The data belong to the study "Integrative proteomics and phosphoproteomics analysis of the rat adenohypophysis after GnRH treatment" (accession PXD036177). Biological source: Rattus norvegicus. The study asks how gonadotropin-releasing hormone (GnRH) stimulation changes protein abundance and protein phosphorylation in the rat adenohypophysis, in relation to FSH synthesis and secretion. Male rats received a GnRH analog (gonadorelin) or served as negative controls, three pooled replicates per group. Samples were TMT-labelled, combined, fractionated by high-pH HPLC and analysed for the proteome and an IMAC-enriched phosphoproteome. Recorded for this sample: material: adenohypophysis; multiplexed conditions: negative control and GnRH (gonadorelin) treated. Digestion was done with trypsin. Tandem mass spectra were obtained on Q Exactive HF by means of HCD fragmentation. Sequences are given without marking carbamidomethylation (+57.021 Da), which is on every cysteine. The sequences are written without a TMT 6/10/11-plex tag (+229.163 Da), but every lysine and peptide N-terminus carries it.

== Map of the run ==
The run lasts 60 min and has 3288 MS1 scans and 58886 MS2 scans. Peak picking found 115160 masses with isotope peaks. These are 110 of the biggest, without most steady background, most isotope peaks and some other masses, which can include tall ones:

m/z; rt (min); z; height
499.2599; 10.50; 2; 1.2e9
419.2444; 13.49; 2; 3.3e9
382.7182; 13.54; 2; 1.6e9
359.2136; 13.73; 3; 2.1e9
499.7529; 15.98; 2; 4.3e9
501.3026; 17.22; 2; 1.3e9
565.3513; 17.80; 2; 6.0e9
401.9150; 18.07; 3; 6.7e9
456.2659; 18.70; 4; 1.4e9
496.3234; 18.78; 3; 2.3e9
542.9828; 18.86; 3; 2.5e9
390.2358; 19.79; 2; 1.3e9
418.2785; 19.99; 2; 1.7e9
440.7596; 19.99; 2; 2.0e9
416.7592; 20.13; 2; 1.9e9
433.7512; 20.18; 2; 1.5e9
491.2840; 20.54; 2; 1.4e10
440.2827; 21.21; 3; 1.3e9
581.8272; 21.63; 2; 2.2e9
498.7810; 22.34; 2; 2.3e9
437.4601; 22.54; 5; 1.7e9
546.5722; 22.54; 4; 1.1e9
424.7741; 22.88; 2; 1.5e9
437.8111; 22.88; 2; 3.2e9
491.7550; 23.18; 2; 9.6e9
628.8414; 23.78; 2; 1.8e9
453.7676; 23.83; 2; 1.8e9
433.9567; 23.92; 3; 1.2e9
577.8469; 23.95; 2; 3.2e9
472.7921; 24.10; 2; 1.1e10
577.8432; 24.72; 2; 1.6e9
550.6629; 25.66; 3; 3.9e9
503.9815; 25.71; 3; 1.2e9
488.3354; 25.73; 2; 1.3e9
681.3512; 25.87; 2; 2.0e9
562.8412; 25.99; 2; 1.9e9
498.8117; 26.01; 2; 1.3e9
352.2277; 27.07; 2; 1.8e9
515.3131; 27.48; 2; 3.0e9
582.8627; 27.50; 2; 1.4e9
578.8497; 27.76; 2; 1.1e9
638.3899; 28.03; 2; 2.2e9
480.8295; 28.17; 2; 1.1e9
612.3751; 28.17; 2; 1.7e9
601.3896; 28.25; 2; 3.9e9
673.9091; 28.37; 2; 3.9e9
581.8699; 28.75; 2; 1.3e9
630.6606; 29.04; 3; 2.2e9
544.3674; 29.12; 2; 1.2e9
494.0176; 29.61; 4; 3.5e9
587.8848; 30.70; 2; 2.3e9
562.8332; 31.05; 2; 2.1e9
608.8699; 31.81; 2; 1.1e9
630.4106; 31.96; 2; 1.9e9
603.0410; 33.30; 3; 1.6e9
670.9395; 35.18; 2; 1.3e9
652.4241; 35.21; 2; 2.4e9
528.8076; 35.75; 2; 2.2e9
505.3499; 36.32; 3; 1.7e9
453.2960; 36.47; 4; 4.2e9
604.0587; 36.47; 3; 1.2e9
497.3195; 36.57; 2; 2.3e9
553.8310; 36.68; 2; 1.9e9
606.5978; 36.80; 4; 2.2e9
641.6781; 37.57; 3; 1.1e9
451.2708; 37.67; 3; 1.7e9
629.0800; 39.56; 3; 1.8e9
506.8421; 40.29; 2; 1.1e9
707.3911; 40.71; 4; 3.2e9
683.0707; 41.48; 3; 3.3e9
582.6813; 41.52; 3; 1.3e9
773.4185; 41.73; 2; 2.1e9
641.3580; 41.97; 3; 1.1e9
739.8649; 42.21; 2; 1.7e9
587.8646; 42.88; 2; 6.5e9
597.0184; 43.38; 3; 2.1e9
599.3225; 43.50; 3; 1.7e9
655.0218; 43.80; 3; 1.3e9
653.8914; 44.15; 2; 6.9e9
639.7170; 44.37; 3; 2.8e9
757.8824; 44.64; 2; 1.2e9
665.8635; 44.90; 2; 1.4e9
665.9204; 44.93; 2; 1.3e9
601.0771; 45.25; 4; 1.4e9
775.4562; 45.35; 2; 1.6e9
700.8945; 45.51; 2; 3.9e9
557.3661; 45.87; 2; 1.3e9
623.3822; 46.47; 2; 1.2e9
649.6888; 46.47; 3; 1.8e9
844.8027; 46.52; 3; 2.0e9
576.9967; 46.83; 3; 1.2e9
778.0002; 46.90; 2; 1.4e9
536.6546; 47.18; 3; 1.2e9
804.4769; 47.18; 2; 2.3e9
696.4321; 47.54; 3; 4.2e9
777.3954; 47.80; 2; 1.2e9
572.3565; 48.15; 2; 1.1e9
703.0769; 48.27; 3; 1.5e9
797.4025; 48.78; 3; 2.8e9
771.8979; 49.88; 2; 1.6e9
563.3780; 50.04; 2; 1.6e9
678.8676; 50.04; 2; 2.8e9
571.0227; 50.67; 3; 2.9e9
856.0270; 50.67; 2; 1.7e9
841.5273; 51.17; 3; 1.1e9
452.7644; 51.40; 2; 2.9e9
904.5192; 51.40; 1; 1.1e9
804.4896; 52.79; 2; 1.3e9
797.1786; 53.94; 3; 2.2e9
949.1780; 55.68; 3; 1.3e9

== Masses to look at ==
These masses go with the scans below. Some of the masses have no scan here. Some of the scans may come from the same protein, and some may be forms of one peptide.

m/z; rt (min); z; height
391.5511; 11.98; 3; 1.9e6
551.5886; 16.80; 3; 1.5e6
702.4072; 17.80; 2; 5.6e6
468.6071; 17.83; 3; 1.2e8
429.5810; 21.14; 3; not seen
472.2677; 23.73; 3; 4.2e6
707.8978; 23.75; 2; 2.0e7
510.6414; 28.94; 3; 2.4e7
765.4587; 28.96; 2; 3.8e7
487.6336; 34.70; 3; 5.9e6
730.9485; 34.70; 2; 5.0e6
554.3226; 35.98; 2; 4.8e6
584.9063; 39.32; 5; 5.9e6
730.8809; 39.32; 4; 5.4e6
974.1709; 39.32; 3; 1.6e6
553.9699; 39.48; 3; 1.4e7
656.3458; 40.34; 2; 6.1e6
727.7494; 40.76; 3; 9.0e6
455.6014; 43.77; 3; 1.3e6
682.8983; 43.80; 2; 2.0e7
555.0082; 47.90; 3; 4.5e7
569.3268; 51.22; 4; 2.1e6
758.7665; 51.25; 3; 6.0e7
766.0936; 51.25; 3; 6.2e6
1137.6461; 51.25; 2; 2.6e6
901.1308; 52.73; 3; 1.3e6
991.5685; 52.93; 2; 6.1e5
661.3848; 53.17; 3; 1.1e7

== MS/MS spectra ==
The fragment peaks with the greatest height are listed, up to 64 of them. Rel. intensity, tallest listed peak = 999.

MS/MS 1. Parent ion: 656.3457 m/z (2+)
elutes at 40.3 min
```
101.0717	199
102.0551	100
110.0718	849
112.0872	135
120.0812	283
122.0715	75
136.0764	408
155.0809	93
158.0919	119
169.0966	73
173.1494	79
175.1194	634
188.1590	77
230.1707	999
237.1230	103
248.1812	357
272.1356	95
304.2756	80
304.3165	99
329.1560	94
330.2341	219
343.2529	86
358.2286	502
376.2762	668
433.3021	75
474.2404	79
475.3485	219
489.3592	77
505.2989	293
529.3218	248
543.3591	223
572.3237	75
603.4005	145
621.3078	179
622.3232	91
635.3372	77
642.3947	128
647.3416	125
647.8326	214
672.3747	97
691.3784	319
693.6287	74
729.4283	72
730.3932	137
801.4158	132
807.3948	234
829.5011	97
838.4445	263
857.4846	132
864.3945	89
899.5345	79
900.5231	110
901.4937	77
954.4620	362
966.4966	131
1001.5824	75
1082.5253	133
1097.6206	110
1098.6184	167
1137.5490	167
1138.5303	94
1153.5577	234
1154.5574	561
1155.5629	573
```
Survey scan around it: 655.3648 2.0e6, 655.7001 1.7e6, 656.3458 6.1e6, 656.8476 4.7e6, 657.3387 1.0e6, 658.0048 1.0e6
Fragment annotation: 230.17: cleaved tag; 175.12: y1; 358.23: b1; 954.46: y7; 691.38: b3; 505.30: b2; 120.08: imm(F); 838.44: b4; 807.39: y6; 330.23: a1; 647.83: parent-NH3++; 101.07: imm(Q); 621.31: y5; 1137.55: b7; 112.09: imm(R-NH3); 966.50: b5; 647.34: parent-H2O++; 158.09: y1-NH3; 272.14: y2-NH3; 329.16: y3-NH3; 474.24: y4
Peptide matches:
1) QFWFQGNR: 0.99
Protein: Alpha-ketoglutarate-dependent dioxygenase FTO (Fto, Q2A121)

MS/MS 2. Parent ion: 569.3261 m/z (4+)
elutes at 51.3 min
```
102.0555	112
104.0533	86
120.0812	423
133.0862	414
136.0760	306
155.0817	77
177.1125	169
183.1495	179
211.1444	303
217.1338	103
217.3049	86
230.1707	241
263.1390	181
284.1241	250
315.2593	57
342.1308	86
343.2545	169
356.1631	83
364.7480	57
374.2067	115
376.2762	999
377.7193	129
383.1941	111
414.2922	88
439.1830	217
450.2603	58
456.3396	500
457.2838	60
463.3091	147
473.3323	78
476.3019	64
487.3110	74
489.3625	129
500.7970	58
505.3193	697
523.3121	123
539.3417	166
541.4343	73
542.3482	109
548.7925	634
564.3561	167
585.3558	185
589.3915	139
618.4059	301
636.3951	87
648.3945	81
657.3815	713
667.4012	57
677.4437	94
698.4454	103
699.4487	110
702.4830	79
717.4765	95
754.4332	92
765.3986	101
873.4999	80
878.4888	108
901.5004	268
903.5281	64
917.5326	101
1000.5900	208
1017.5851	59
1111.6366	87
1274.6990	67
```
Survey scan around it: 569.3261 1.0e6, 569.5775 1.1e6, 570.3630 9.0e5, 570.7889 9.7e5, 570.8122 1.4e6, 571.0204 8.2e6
Fragment annotation: 376.28: y1; 657.38: b4; 505.32: y2; 120.08: imm(F); 136.08: imm(Y); 211.14: internal-PL; 618.41: y3; 901.50: b6; 284.12: internal-PGE; 230.17: cleaved tag; 1000.59: y7; 183.15: internal-PL-CO; 343.25: b1; 374.21: internal-PLY; 102.06: imm(E); 383.19: internal-PGEV; 542.35: b3; 717.48: y4; 754.43: b5; 414.29: b2; 1111.64: b8; 873.50: a6; 155.08: internal-PG; 487.31: y2-H2O; 1274.70: b9; 903.53: y6; 500.80: y7++; 315.26: a1
Peptide matches:
1) LAQDPFPLYPGEVLEK: 0.99
Protein: Major vault protein (Mvp, Q62667)

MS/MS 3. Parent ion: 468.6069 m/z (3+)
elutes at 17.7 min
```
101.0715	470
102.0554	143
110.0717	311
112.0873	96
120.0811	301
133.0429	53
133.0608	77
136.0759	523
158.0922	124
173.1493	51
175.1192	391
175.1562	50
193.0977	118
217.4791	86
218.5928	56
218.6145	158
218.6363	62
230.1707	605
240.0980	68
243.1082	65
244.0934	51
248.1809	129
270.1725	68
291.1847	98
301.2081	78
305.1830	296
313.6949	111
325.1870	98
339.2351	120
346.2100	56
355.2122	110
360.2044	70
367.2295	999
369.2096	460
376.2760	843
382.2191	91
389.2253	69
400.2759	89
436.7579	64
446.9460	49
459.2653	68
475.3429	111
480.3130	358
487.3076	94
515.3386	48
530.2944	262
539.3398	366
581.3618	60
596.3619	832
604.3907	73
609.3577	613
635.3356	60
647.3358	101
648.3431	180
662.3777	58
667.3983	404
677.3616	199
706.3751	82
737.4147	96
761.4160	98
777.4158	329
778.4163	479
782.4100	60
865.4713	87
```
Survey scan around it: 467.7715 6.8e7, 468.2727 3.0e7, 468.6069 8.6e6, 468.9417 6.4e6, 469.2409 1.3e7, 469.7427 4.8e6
Fragment annotation: 367.23: b1; 376.28: y1; 596.36: y3; 609.36: b3; 230.17: cleaved tag; 136.08: imm(Y); 101.07: imm(Q); 369.21: b4++; 667.40: y4; 539.34: y2; 480.31: b2; 110.07: imm(H); 305.18: b3++; 102.06: imm(E); 339.24: a1; 737.41: b4; 865.47: b6; 360.20: b4-H2O++; 270.17: y2++; 581.36: a3
Peptide matches:
1) HLEQAGYK: 0.99
Protein: Phosphomannomutase (Pmm2, B5DF46)

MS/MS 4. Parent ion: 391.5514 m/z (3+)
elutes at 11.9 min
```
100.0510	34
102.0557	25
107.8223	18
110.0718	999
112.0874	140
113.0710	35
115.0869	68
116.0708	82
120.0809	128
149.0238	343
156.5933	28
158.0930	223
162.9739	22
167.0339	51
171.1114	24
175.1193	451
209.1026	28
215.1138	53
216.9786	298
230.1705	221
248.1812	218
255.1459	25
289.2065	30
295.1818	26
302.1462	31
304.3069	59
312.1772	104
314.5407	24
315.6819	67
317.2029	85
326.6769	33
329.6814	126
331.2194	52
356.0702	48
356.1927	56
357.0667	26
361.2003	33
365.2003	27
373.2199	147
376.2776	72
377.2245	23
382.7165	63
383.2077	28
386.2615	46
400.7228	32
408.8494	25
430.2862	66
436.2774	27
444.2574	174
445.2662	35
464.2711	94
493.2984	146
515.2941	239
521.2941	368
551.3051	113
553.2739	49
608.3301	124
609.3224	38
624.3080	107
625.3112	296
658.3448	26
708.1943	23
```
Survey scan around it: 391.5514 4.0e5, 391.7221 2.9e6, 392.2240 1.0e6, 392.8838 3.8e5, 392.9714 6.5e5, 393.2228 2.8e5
Fragment annotation: 110.07: imm(H); 175.12: y1; 521.29: b3; 515.29: y5; 158.09: y1-NH3; 230.17: cleaved tag; 444.26: y4; 373.22: y3; 493.30: a3; 112.09: imm(R-NH3); 120.08: imm(F); 329.68: b4++; 356.19: y3-NH3; 326.68: y6++; 400.72: b6++; 209.10: internal-HA; 365.20: b5++; 658.34: b4
Peptide matches:
1) GSFHAAPTR: 0.95
Protein: Probable JmjC domain-containing histone demethylation protein 2C (Jmjd1c, A0A8I5ZN85)

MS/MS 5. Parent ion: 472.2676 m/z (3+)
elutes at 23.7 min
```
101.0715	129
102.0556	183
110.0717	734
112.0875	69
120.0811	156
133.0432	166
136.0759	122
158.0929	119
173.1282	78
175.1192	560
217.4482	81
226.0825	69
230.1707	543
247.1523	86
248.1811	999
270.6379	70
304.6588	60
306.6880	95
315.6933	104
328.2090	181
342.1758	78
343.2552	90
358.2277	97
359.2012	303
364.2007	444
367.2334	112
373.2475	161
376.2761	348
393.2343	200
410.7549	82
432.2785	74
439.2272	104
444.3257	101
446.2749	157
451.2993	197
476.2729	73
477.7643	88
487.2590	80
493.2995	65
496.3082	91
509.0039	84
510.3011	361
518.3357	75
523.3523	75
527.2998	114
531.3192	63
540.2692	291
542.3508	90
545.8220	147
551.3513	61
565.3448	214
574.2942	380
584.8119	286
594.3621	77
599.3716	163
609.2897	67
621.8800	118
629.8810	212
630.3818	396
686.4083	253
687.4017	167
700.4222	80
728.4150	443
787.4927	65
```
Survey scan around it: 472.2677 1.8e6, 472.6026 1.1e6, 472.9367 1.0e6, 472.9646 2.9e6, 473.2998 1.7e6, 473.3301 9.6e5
Fragment annotation: 175.12: y1; 230.17: cleaved tag; 728.42: b5; 574.29: y5; 359.20: y3; 102.06: imm(E); 599.37: b4; 101.07: imm(Q); 158.09: y1-NH3; 542.35: b3; 343.26: b1; 487.26: y4; 700.42: a5; 342.18: y3-NH3; 112.09: imm(R-NH3)
Peptide matches:
1) IQAGEISQPSR: 0.99
Protein: PYM homolog 1, exon junction complex associated factor (Pym1, A0ABK0LHF8)

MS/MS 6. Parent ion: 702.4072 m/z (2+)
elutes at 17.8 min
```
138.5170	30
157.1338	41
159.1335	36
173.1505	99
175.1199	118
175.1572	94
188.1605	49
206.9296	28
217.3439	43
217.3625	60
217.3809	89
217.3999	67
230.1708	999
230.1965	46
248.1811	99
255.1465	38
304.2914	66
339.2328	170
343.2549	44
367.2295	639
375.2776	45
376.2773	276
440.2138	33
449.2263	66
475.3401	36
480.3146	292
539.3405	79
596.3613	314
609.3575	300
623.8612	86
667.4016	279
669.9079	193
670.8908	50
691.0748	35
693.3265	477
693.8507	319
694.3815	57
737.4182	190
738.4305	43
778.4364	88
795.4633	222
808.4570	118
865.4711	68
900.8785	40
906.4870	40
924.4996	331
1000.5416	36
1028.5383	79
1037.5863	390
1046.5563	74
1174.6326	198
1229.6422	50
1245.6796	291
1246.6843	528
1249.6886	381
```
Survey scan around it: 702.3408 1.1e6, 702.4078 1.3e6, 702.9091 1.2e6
Same neutral mass as scan 3, in a different charge state and at about the same time. Shared peaks include that scan's b2, b3, b4, b6, y1, y2, y3 and y4.
Fragment annotation: 230.17: cleaved tag; 367.23: b1; 1037.59: y7; 924.50: y6; 596.36: y3; 609.36: b3; 480.31: b2; 667.40: y4; 376.28: y1; 795.46: y5; 737.42: b4; 339.23: a1; 808.46: b5; 778.44: y5-NH3; 539.34: y2; 1028.54: b7; 865.47: b6; 906.49: y6-H2O; 1000.54: a7
Peptide matches:
1) HLEQAGYK: 0.99
Protein: Phosphomannomutase (Pmm2, B5DF46)

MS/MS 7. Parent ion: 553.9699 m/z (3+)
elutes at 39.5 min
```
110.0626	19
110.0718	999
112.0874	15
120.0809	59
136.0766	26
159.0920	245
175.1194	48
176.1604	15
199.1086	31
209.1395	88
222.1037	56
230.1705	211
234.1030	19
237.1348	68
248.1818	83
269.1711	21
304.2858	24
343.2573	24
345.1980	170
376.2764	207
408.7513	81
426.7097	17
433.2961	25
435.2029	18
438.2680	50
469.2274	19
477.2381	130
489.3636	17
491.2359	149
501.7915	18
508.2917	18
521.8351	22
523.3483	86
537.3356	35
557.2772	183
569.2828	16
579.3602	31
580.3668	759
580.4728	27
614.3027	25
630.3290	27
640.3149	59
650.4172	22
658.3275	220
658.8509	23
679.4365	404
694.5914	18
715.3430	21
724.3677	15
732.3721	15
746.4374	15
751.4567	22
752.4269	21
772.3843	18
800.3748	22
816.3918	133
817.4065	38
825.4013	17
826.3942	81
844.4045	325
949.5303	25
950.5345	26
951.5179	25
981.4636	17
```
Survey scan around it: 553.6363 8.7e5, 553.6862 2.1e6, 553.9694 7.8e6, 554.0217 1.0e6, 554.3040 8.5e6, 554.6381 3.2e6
Fragment annotation: 110.07: imm(H); 580.37: y3; 679.44: y4; 844.40: b5; 159.09: imm(W); 658.33: b4; 230.17: cleaved tag; 376.28: y1; 557.28: b3; 345.20: b1; 491.24: b6++; 209.14: internal-HV-CO; 523.35: y2; 408.75: y5++; 826.39: b5-H2O; 237.13: internal-HV; 640.31: b4-H2O; 120.08: imm(F); 630.33: a4; 501.79: y6++; 981.46: b6; 569.28: b8++
Peptide matches:
1) DPDTWHVGFK: 0.99
Protein: Alpha-ketoglutarate-dependent dioxygenase FTO (Fto, Q2A121)

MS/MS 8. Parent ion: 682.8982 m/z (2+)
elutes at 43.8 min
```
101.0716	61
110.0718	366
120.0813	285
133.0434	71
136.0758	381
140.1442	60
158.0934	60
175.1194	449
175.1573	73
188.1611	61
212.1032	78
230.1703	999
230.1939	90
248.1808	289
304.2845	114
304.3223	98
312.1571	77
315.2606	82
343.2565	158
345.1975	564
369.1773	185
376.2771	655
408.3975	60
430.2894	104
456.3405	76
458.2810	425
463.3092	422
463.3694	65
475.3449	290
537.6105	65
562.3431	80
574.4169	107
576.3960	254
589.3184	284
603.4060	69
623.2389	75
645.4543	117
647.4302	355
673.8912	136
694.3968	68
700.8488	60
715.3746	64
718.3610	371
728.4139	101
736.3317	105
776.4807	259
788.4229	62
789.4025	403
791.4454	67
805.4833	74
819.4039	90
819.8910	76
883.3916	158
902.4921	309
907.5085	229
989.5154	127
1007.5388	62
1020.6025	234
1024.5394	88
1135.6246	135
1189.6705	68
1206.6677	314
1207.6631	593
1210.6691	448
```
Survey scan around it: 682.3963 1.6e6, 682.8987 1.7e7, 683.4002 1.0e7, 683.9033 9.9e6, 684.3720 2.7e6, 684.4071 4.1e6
Fragment annotation: 230.17: cleaved tag; 376.28: y1; 345.20: b1; 458.28: b2; 463.31: y2; 789.40: b5; 718.36: b4; 647.43: y4; 902.49: b6; 589.32: b3; 776.48: y5; 576.40: y3; 1020.60: y7; 907.51: y6; 673.89: parent-H2O++; 989.52: b7; 430.29: a2
Peptide matches:
1) DLMEAISK: 0.99
Protein: ubiquitinyl hydrolase 1 (Usp35, F1M8S4)

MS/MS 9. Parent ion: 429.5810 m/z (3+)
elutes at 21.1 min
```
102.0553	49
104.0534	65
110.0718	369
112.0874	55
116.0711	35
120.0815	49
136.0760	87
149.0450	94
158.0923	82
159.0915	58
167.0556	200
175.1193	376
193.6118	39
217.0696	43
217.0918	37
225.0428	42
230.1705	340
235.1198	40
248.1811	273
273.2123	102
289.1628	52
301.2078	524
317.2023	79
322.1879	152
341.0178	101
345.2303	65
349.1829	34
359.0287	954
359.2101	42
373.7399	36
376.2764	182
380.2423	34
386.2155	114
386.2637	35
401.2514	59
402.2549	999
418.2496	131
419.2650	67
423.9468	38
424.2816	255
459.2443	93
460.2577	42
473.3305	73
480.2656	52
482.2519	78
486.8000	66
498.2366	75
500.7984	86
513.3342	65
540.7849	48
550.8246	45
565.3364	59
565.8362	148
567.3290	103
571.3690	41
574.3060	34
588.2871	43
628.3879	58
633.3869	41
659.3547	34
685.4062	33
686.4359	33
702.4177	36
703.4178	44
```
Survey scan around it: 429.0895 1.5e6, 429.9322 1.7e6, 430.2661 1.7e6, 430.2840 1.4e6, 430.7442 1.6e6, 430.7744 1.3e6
Fragment annotation: 175.12: y1; 230.17: cleaved tag; 418.25: b2; 386.22: y4; 158.09: y1-NH3; 317.20: b1; 628.39: b4; 112.09: imm(R-NH3); 289.16: y3; 193.61: y4++; 659.35: y7
Peptide matches:
1) STPLTATPGGR: 0.90
Protein: Vesicle transport through interaction with t-SNAREs homolog 1B (Vti1b, P58200)

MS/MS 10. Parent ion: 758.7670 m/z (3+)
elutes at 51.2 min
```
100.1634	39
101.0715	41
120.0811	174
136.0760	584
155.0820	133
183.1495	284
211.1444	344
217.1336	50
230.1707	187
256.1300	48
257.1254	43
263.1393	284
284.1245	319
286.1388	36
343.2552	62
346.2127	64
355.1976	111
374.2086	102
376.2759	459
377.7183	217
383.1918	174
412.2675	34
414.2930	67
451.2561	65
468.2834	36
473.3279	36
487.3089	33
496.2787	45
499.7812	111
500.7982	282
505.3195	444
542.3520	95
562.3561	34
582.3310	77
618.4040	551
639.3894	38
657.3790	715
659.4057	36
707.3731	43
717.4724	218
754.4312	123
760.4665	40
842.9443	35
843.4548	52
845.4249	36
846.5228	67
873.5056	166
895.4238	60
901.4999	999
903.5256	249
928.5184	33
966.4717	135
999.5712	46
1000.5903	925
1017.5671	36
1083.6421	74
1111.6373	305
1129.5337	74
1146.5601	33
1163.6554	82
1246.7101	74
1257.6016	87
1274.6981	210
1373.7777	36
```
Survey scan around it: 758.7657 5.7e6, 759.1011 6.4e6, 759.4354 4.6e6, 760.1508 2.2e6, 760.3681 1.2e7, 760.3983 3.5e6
Same neutral mass as scan 2, at another charge and at about the same time. The peaks in common include scan 2's b8, b9, y1, y2, y3, y4, y7 and y7++.
Fragment annotation: 901.50: b6; 1000.59: y7; 657.38: b4; 136.08: imm(Y); 618.40: y3; 376.28: y1; 505.32: y2; 211.14: internal-PL; 284.12: internal-PGE; 1111.64: b8; 183.15: internal-PL-CO; 500.80: y7++; 717.47: y4; 1274.70: b9; 230.17: cleaved tag; 383.19: internal-PGEV; 120.08: imm(F); 873.51: a6; 155.08: internal-PG; 754.43: b5; 374.21: internal-PLY; 542.35: b3; 1163.66: y8; 582.33: y8++; 1083.64: a8; 1246.71: a9; 846.52: y5; 414.29: b2; 343.26: b1; 496.28: internal-PGEVL; 101.07: imm(Q); 286.14: internal-GEV; 487.31: y2-H2O
Peptide matches:
1) LAQDPFPLYPGEVLEK: 0.99
Protein: Major vault protein (Mvp, Q62667)

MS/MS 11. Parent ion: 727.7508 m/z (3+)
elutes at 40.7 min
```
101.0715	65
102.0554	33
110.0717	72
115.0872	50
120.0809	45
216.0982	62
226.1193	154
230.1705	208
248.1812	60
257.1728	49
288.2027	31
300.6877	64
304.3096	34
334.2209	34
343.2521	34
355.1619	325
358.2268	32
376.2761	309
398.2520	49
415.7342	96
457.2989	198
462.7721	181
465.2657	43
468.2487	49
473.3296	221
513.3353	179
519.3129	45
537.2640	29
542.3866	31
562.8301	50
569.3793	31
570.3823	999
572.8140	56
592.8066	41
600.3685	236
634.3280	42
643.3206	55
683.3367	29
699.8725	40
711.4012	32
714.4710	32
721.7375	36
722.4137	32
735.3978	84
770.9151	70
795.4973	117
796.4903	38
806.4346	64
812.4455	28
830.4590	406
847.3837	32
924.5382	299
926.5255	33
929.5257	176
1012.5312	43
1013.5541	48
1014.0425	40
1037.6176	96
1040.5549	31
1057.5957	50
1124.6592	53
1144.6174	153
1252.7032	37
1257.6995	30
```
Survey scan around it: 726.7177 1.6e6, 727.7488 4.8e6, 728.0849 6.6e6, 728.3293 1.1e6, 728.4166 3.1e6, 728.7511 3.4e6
Fragment annotation: 570.38: b4; 830.46: y5; 355.16: internal-PQE; 376.28: y1; 924.54: b7; 600.37: y3; 230.17: cleaved tag; 457.30: b3; 513.34: y2; 929.53: y6; 226.12: internal-PQ; 1144.62: y8; 795.50: b6; 415.73: y5++; 1037.62: b8; 110.07: imm(H); 101.07: imm(Q); 300.69: y3++; 806.43: y12++; 216.10: internal-SQ; 572.81: y8++; 1124.66: b9; 1057.60: y7; 468.25: internal-LPQE; 257.17: y2++; 465.27: y6++; 1252.70: b10; 721.74: parent-H2O+++; 102.06: imm(E); 711.40: y4-H2O; 358.23: b2; 542.39: a4; 1040.55: y7-NH3; 1257.70: y9; 683.34: internal-PQEISQ; 812.45: y5-H2O
Peptide matches:
1) GAVLPQEISQVTESHK: 0.99
Protein: 5'-3' exoribonuclease 1 (Xrn1, D4ABN8)

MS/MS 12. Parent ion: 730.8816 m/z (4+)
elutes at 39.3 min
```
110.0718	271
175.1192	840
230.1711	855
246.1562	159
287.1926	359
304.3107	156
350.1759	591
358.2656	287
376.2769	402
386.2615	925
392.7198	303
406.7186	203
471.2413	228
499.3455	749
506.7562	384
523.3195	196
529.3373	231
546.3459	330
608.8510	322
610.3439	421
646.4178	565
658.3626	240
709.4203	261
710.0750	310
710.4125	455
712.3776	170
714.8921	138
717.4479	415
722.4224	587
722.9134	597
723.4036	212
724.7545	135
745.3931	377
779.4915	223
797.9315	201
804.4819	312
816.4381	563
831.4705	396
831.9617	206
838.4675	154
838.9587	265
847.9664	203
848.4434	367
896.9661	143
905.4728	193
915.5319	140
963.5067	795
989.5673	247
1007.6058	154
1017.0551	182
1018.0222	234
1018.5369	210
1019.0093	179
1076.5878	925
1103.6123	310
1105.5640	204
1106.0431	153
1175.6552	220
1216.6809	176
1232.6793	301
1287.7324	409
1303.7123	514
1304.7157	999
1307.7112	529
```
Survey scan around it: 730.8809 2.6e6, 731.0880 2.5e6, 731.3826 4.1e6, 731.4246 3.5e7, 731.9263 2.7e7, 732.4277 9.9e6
Fragment annotation: 230.17: cleaved tag; 175.12: y1; 350.18: b4++; 506.76: b7++; 848.44: y15++; 110.07: imm(H); 471.24: b6++; 779.49: y7; 406.72: b5++; 797.93: y14++; 905.47: y16++; 1007.61: y9; 896.97: y16-NH3++
Peptide matches:
1) HAM[Oxidation]NLEAVNTYEGTHDIHALILGR: 0.90
Protein: Glutaryl-CoA dehydrogenase, mitochondrial (Gcdh, A6IY64)
Further peaks fit a co-eluting peptide: GVLFASGQNLAR, charge 2, m/z 731.42; its peaks: 246.16: y2; 386.26: b2; 499.35: b3; 646.42: b4; 658.36: y6; 717.45: b5; 745.39: y7; 804.48: b6; 816.44: y8; 963.51: y9; 989.57: b8; 1076.59: y10; 1103.61: b9; 1175.66: y11; 1287.73: b11

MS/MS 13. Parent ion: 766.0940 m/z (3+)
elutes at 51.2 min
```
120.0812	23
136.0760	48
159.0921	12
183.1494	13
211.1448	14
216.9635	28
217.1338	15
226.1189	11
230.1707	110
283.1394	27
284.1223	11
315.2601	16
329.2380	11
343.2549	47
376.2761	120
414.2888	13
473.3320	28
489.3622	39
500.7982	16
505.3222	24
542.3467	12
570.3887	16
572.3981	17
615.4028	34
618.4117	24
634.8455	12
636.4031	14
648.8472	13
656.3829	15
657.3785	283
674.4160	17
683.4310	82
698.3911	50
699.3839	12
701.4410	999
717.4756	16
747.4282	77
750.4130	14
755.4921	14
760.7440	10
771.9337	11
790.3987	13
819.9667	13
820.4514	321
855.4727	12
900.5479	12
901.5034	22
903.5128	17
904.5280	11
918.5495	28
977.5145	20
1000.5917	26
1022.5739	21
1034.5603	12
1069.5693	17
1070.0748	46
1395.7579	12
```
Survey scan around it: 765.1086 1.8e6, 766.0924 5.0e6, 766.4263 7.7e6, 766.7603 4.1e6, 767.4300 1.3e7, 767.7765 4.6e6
Compared with scan 10, this peptide measures about 21.98 Da heavier. Recurring here: that scan's b2, b3, b4, b6, y1, y2, y3 and y4. Moved by the same mass: scan 10's y7 to 1022.57.
Fragment annotation: 820.45: y12++; 657.38: b4; 376.28: y1; 230.17: cleaved tag; 698.39: y10++; 136.08: imm(Y); 343.25: b1; 505.32: y2; 618.41: y3; 120.08: imm(F); 901.50: b6; 1022.57: y7; 977.51: y15++; 315.26: a1; 717.48: y4; 414.29: b2; 1395.76: y10; 542.35: b3; 771.93: y11++
Peptide matches:
1) LAQDPFPLYPGEVLEK plus a sodium ion in place of a proton (+21.982 Da), site not determined: 0.90
Protein: Major vault protein (Mvp, Q62667)

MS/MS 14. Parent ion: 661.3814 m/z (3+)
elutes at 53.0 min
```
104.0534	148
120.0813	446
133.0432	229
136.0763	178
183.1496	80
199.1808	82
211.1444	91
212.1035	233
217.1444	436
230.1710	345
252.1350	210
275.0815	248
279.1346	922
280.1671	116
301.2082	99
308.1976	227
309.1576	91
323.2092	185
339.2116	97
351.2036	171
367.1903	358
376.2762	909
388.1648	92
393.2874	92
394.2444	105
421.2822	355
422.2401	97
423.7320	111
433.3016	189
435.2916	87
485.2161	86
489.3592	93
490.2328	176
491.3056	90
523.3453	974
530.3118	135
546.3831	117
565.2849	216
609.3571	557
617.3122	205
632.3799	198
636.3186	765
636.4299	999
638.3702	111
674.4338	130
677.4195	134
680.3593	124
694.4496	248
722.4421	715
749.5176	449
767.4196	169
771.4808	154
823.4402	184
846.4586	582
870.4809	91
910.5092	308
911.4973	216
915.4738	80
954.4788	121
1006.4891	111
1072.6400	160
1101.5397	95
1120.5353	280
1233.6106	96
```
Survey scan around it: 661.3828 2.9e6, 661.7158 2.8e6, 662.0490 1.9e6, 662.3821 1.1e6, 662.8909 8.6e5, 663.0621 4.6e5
Fragment annotation: 636.43: y3; 523.35: y2; 376.28: y1; 636.32: b4; 846.46: b6; 749.52: y4; 120.08: imm(F); 230.17: cleaved tag; 1120.54: b8; 133.04: imm(C(cam)); 565.28: b3; 136.08: imm(Y); 1006.49: b7; 1233.61: b9; 388.16: internal-LCN; 485.22: internal-PLCN
Peptide matches:
1) GYDAPLCNLILFK: 0.99
Protein: Long-chain-fatty-acid--CoA ligase 4 (Acsl4, O35547)

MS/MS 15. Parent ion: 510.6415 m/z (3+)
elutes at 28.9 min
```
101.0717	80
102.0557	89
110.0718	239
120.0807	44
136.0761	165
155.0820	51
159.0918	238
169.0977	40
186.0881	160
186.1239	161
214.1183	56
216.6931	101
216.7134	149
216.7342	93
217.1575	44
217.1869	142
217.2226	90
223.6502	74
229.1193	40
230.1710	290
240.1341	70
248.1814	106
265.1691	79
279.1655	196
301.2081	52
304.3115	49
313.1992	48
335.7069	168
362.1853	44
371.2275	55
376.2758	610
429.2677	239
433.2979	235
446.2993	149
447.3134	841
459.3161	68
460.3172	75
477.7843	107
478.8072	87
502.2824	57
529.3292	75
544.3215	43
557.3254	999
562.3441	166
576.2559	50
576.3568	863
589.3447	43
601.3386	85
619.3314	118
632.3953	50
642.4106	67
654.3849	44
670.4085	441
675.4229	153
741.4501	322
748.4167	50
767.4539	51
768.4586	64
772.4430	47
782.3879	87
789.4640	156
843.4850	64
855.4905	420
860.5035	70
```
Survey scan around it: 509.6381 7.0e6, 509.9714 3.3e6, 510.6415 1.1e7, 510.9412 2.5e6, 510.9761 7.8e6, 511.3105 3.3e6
Fragment annotation: 557.33: b3; 576.36: y3; 447.31: y2; 376.28: y1; 670.41: b4; 855.49: b6; 741.45: b5; 230.17: cleaved tag; 429.27: b2; 186.12: internal-NV-CO; 186.09: internal-AN; 789.46: y5; 675.42: y4; 102.06: imm(E); 101.07: imm(Q); 529.33: a3; 860.50: y6; 642.41: a4; 843.49: y6-NH3; 214.12: internal-NV; 301.21: b1; 772.44: y5-NH3; 229.12: internal-VE
Peptide matches:
1) AQQLANVEAK: 0.99
Protein: Major vault protein (Mvp, Q62667)

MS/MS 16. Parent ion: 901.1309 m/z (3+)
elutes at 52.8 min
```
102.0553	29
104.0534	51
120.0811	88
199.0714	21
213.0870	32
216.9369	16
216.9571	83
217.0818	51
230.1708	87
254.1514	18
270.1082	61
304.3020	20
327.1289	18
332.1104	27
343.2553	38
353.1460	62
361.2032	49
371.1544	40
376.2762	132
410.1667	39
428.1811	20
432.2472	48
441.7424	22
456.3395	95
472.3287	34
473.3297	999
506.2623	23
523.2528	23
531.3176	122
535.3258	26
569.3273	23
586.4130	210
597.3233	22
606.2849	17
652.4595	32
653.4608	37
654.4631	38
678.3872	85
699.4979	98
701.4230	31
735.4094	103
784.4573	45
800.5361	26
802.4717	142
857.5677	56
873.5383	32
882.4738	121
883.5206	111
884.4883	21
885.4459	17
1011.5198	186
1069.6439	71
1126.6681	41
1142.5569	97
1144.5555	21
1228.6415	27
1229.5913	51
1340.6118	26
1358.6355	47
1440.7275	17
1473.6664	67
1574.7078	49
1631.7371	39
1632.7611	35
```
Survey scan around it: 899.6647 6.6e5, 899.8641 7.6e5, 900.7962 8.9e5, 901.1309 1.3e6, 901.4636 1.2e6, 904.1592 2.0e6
Fragment annotation: 473.33: y2; 586.41: y3; 1011.52: b7; 376.28: y1; 531.32: b3; 882.47: b6; 735.41: b5; 699.50: y4; 1142.56: b8; 120.08: imm(F); 230.17: cleaved tag; 678.39: b4; 1069.64: y8; 1473.67: b11; 270.11: internal-GPD; 857.57: y6; 104.05: imm(M); 217.08: internal-SE; 1229.59: b9; 1574.71: b12; 432.25: b2; 1358.64: b10; 1126.67: y9; 371.15: internal-DTGP; 1631.74: b13; 213.09: internal-PD; 102.06: imm(E); 332.11: internal-SED; 1340.61: b10-H2O; 535.33: y8++; 597.32: internal-PDGTLL; 199.07: internal-SE-H2O; 327.13: internal-GPDG
Peptide matches:
1) MAVFGFEMSEDTGPDGTLLPK isolated at M+1: 0.99
Protein: Major vault protein (Mvp, Q62667)

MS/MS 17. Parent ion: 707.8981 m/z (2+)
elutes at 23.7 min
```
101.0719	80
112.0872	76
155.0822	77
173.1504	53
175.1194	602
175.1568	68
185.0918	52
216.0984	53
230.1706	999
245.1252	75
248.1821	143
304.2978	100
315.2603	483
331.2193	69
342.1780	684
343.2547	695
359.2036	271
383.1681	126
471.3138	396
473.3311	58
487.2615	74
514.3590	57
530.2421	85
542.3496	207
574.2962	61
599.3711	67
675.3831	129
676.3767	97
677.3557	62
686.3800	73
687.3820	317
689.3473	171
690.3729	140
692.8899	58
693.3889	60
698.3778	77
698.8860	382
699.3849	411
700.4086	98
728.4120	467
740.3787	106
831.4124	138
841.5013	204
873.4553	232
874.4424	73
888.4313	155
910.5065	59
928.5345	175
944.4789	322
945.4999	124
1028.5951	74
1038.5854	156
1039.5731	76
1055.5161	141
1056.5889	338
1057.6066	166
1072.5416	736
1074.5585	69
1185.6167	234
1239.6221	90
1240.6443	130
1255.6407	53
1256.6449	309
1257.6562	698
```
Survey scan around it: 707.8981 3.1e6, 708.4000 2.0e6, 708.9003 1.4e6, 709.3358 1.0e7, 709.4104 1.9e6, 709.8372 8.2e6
The same neutral mass as scan 5, in a different charge state and at about the same time. The peaks in common include that scan's b1, b3, b4, b5, y1, y3, y4 and y5.
Fragment annotation: 230.17: cleaved tag; 1072.54: y10; 343.25: b1; 342.18: y3-NH3; 175.12: y1; 315.26: a1; 728.41: b5; 699.38: parent-NH3++; 471.31: b2; 698.89: parent-H2O++; 1056.59: b8; 944.48: y9; 687.38: y6; 359.20: y3; 873.46: y8; 542.35: b3; 841.50: b6; 928.53: b7; 1038.59: b8-H2O; 1055.52: y10-NH3; 101.07: imm(Q); 1039.57: b8-NH3; 112.09: imm(R-NH3); 245.13: y2-NH3; 1028.60: a8; 487.26: y4; 599.37: b4; 574.30: y5; 514.36: a3; 216.10: internal-SQ; 185.09: internal-PS
Peptide matches:
1) IQAGEISQPSR: 0.99
Protein: PYM homolog 1, exon junction complex associated factor (Pym1, A0ABK0LHF8)

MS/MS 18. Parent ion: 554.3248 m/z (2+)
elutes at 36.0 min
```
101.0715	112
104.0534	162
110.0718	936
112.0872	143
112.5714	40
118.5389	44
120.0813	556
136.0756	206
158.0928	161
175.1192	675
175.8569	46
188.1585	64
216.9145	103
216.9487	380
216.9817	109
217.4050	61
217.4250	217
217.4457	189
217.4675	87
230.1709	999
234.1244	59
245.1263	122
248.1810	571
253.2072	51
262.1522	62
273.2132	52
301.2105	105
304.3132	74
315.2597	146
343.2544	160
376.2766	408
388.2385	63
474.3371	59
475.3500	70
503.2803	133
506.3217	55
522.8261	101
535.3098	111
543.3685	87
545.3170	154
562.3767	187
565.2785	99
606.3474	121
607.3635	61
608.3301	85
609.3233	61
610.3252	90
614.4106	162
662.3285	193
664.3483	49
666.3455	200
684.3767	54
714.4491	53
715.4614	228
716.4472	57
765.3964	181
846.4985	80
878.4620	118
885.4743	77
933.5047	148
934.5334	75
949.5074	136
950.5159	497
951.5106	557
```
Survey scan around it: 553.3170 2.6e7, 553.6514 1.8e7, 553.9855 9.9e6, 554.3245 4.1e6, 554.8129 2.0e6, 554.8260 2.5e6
Fragment annotation: 230.17: cleaved tag; 175.12: y1; 715.46: b5; 765.40: y7; 104.05: imm(M); 614.41: b4; 158.09: y1-NH3; 343.25: b1; 545.32: parent-H2O++; 315.26: a1; 112.09: imm(R-NH3); 245.13: y2-NH3; 565.28: y5; 543.37: b3; 846.50: b6; 262.15: y2
Peptide matches:
1) LSLATMSR: 0.99
Protein: Unc-80 homolog, NALCN channel complex subunit (Unc80, D3ZXX3)

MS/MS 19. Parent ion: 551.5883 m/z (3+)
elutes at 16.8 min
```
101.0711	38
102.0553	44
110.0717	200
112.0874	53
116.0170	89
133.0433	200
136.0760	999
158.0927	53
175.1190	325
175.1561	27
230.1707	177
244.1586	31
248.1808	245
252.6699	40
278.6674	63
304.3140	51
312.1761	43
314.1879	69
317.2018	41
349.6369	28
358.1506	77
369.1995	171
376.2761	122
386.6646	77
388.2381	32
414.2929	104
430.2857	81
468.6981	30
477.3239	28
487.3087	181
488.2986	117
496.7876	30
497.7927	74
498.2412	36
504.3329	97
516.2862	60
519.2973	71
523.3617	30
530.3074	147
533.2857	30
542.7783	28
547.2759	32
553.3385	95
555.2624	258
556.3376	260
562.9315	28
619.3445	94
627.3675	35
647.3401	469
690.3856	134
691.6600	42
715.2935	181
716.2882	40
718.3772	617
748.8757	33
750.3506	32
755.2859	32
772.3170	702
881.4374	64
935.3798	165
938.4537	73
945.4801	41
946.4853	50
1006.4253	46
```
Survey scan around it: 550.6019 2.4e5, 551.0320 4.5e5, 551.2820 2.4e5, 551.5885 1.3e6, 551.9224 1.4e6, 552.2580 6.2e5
Fragment annotation: 136.08: imm(Y); 772.32: y7; 718.38: b5; 647.34: b4; 175.12: y1; 555.26: y5; 110.07: imm(H); 133.04: imm(C(cam)); 487.31: b3; 715.29: y6; 230.17: cleaved tag; 369.20: y3; 935.38: y8; 690.39: a5; 619.34: a4; 430.29: b2; 386.66: y7++; 358.15: y6++; 938.45: b7; 881.44: b6; 158.09: y1-NH3; 112.09: imm(R-NH3); 1006.43: y9; 102.06: imm(E); 312.18: y2; 317.20: b1; 498.24: y4; 755.29: y7-NH3; 349.64: y6-NH3++
Peptide matches:
1) SLGCAYGCGEGHR: 0.99
Protein: Unc-80 homolog, NALCN channel complex subunit (Unc80, D3ZXX3)

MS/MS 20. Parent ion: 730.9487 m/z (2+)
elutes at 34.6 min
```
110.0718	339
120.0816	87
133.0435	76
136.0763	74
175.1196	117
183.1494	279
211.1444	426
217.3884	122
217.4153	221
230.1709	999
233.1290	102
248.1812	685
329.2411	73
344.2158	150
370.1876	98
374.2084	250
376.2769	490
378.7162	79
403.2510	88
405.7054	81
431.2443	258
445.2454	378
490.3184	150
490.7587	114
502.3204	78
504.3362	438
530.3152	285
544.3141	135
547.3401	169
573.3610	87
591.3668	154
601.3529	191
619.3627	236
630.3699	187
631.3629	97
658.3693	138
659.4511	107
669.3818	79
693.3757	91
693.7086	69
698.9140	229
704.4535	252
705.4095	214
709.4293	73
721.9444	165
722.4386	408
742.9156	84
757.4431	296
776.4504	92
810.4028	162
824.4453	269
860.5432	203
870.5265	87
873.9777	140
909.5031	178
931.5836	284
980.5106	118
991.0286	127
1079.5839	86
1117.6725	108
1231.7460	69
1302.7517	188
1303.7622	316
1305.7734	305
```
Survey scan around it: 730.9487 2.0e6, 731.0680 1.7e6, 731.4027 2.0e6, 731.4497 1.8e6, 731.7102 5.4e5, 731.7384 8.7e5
Fragment annotation: 230.17: cleaved tag; 376.28: y1; 722.44: parent-NH3++; 757.44: b6; 530.32: b3; 931.58: y7; 431.24: b2; 704.45: y4; 860.54: y6; 601.35: b4; 721.94: parent-H2O++; 591.37: y3; 490.32: y2; 344.22: b1; 658.37: b5; 1117.67: y9; 403.25: a2; 573.36: y3-H2O; 870.53: b7; 502.32: a3
Peptide matches:
1) NSVAGVLTNK: 0.99
Protein: Zinc finger C2HC domain-containing protein 1A (Zc2hc1a, A0A8I6AU51)

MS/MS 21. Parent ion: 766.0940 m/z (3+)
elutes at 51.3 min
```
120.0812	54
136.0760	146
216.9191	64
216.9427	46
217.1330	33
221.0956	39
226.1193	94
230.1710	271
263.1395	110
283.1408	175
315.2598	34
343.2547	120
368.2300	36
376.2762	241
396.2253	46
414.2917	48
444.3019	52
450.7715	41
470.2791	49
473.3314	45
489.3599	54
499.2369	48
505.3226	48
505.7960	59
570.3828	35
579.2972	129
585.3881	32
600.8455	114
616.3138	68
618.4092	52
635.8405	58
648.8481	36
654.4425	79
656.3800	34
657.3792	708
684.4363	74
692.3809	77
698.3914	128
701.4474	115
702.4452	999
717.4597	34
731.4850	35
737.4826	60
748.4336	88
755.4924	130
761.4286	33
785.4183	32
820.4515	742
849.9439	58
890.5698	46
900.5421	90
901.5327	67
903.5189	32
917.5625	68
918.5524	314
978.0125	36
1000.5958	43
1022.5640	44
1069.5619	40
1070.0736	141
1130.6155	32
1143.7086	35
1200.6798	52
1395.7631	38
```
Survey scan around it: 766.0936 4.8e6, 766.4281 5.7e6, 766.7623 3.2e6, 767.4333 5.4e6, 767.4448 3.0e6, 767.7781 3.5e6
The same precursor as scan 13 and at about the same time. Recurring here: that scan's y1, y2, y3, y4, y7, y10, y10++ and y12++.
Fragment annotation: 820.45: y12++; 657.38: b4; 230.17: cleaved tag; 376.28: y1; 136.08: imm(Y); 698.39: y10++; 343.25: b1; 120.08: imm(F); 618.41: y3; 414.29: b2; 505.32: y2; 1022.56: y7; 1395.76: y10; 717.46: y4; 315.26: a1
Peptide matches:
1) LAQDPFPLYPGEVLEK with a sodium ion in place of a proton (+21.982 Da) (unlocalised): 0.90
Protein: Major vault protein (Mvp, Q62667)

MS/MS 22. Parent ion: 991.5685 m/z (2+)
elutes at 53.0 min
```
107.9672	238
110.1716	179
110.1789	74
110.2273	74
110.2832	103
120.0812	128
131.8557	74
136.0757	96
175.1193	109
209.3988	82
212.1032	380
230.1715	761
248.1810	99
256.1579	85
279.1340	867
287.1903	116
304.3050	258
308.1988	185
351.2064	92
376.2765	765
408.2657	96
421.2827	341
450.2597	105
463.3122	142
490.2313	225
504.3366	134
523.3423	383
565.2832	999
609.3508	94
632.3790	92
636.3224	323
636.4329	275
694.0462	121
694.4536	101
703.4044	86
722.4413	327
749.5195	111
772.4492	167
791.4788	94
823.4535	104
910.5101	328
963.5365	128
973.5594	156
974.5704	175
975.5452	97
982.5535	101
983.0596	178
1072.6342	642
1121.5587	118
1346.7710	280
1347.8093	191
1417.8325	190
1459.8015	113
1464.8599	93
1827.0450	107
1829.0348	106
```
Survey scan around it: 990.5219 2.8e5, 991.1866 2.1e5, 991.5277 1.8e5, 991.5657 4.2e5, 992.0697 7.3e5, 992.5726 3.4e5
Same neutral mass as scan 14, at another charge and at about the same time. The peaks in common include that scan's b3, b4, y1, y2, y3 and y4.
Fragment annotation: 565.28: b3; 376.28: y1; 230.17: cleaved tag; 523.34: y2; 636.32: b4; 636.43: y3; 1417.83: y10; 983.06: parent-NH3++; 120.08: imm(F); 287.19: b1; 1459.80: b11; 749.52: y4; 450.26: b2; 982.55: parent-H2O++; 136.08: imm(Y)
Peptide matches:
1) GYDAPLCNLILFK: 0.99
Protein: Long-chain-fatty-acid--CoA ligase 4 (Acsl4, O35547)

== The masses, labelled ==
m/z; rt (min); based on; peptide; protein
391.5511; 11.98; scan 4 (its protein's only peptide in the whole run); GSFHAAPTR; Jmjd1c (rests on one peptide)
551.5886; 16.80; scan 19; SLGCAYGCGEGHR; Unc80
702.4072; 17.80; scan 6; HLEQAGYK; Pmm2
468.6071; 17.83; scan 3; HLEQAGYK; Pmm2
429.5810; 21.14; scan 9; STPLTATPGGR; Vti1b
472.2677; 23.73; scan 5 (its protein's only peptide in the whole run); IQAGEISQPSR; Pym1 (rests on one peptide)
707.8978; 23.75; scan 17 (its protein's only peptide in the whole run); IQAGEISQPSR; Pym1 (rests on one peptide)
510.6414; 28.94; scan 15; AQQLANVEAK; Mvp
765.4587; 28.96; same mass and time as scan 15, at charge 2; AQQLANVEAK; Mvp
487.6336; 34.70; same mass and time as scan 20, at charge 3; NSVAGVLTNK; Zc2hc1a
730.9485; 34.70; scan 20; NSVAGVLTNK; Zc2hc1a
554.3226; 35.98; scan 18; LSLATMSR; Unc80
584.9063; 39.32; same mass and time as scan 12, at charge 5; HAM[Oxidation]NLEAVNTYEGTHDIHALILGR; Gcdh
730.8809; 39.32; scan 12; HAM[Oxidation]NLEAVNTYEGTHDIHALILGR; Gcdh
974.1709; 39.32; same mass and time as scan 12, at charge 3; HAM[Oxidation]NLEAVNTYEGTHDIHALILGR; Gcdh
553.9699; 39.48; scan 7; DPDTWHVGFK; Fto
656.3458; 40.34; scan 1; QFWFQGNR; Fto
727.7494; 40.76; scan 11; GAVLPQEISQVTESHK; Xrn1
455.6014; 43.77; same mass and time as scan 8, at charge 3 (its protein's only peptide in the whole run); DLMEAISK; Usp35 (rests on one peptide)
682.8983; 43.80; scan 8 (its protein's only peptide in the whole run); DLMEAISK; Usp35 (rests on one peptide)
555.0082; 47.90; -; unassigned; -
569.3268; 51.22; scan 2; LAQDPFPLYPGEVLEK; Mvp
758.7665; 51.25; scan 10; LAQDPFPLYPGEVLEK; Mvp
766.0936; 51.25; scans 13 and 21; LAQDPFPLYPGEVLEK plus a sodium ion in place of a proton (+21.982 Da), site not determined; Mvp
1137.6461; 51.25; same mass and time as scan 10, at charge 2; LAQDPFPLYPGEVLEK; Mvp
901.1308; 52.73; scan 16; MAVFGFEMSEDTGPDGTLLPK isolated at M+1; Mvp
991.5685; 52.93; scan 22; GYDAPLCNLILFK; Acsl4
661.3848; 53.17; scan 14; GYDAPLCNLILFK; Acsl4

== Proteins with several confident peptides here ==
- Scans 1 and 7: 2 peptides of Alpha-ketoglutarate-dependent dioxygenase FTO (Fto, Q2A121). These scans cover residues 263-272 and 378-385 of its 502 residues.
- Scans 2, 10, 13, 15, 16 and 21: 3 peptides of Major vault protein (Mvp, Q62667). These scans cover residues 92-107, 601-621 and 784-793 of its 861 residues.
- Scans 18 and 19: 2 peptides of Unc-80 homolog, NALCN channel complex subunit (Unc80, D3ZXX3). These scans cover residues 808-820 and 3007-3014 of its 3332 residues.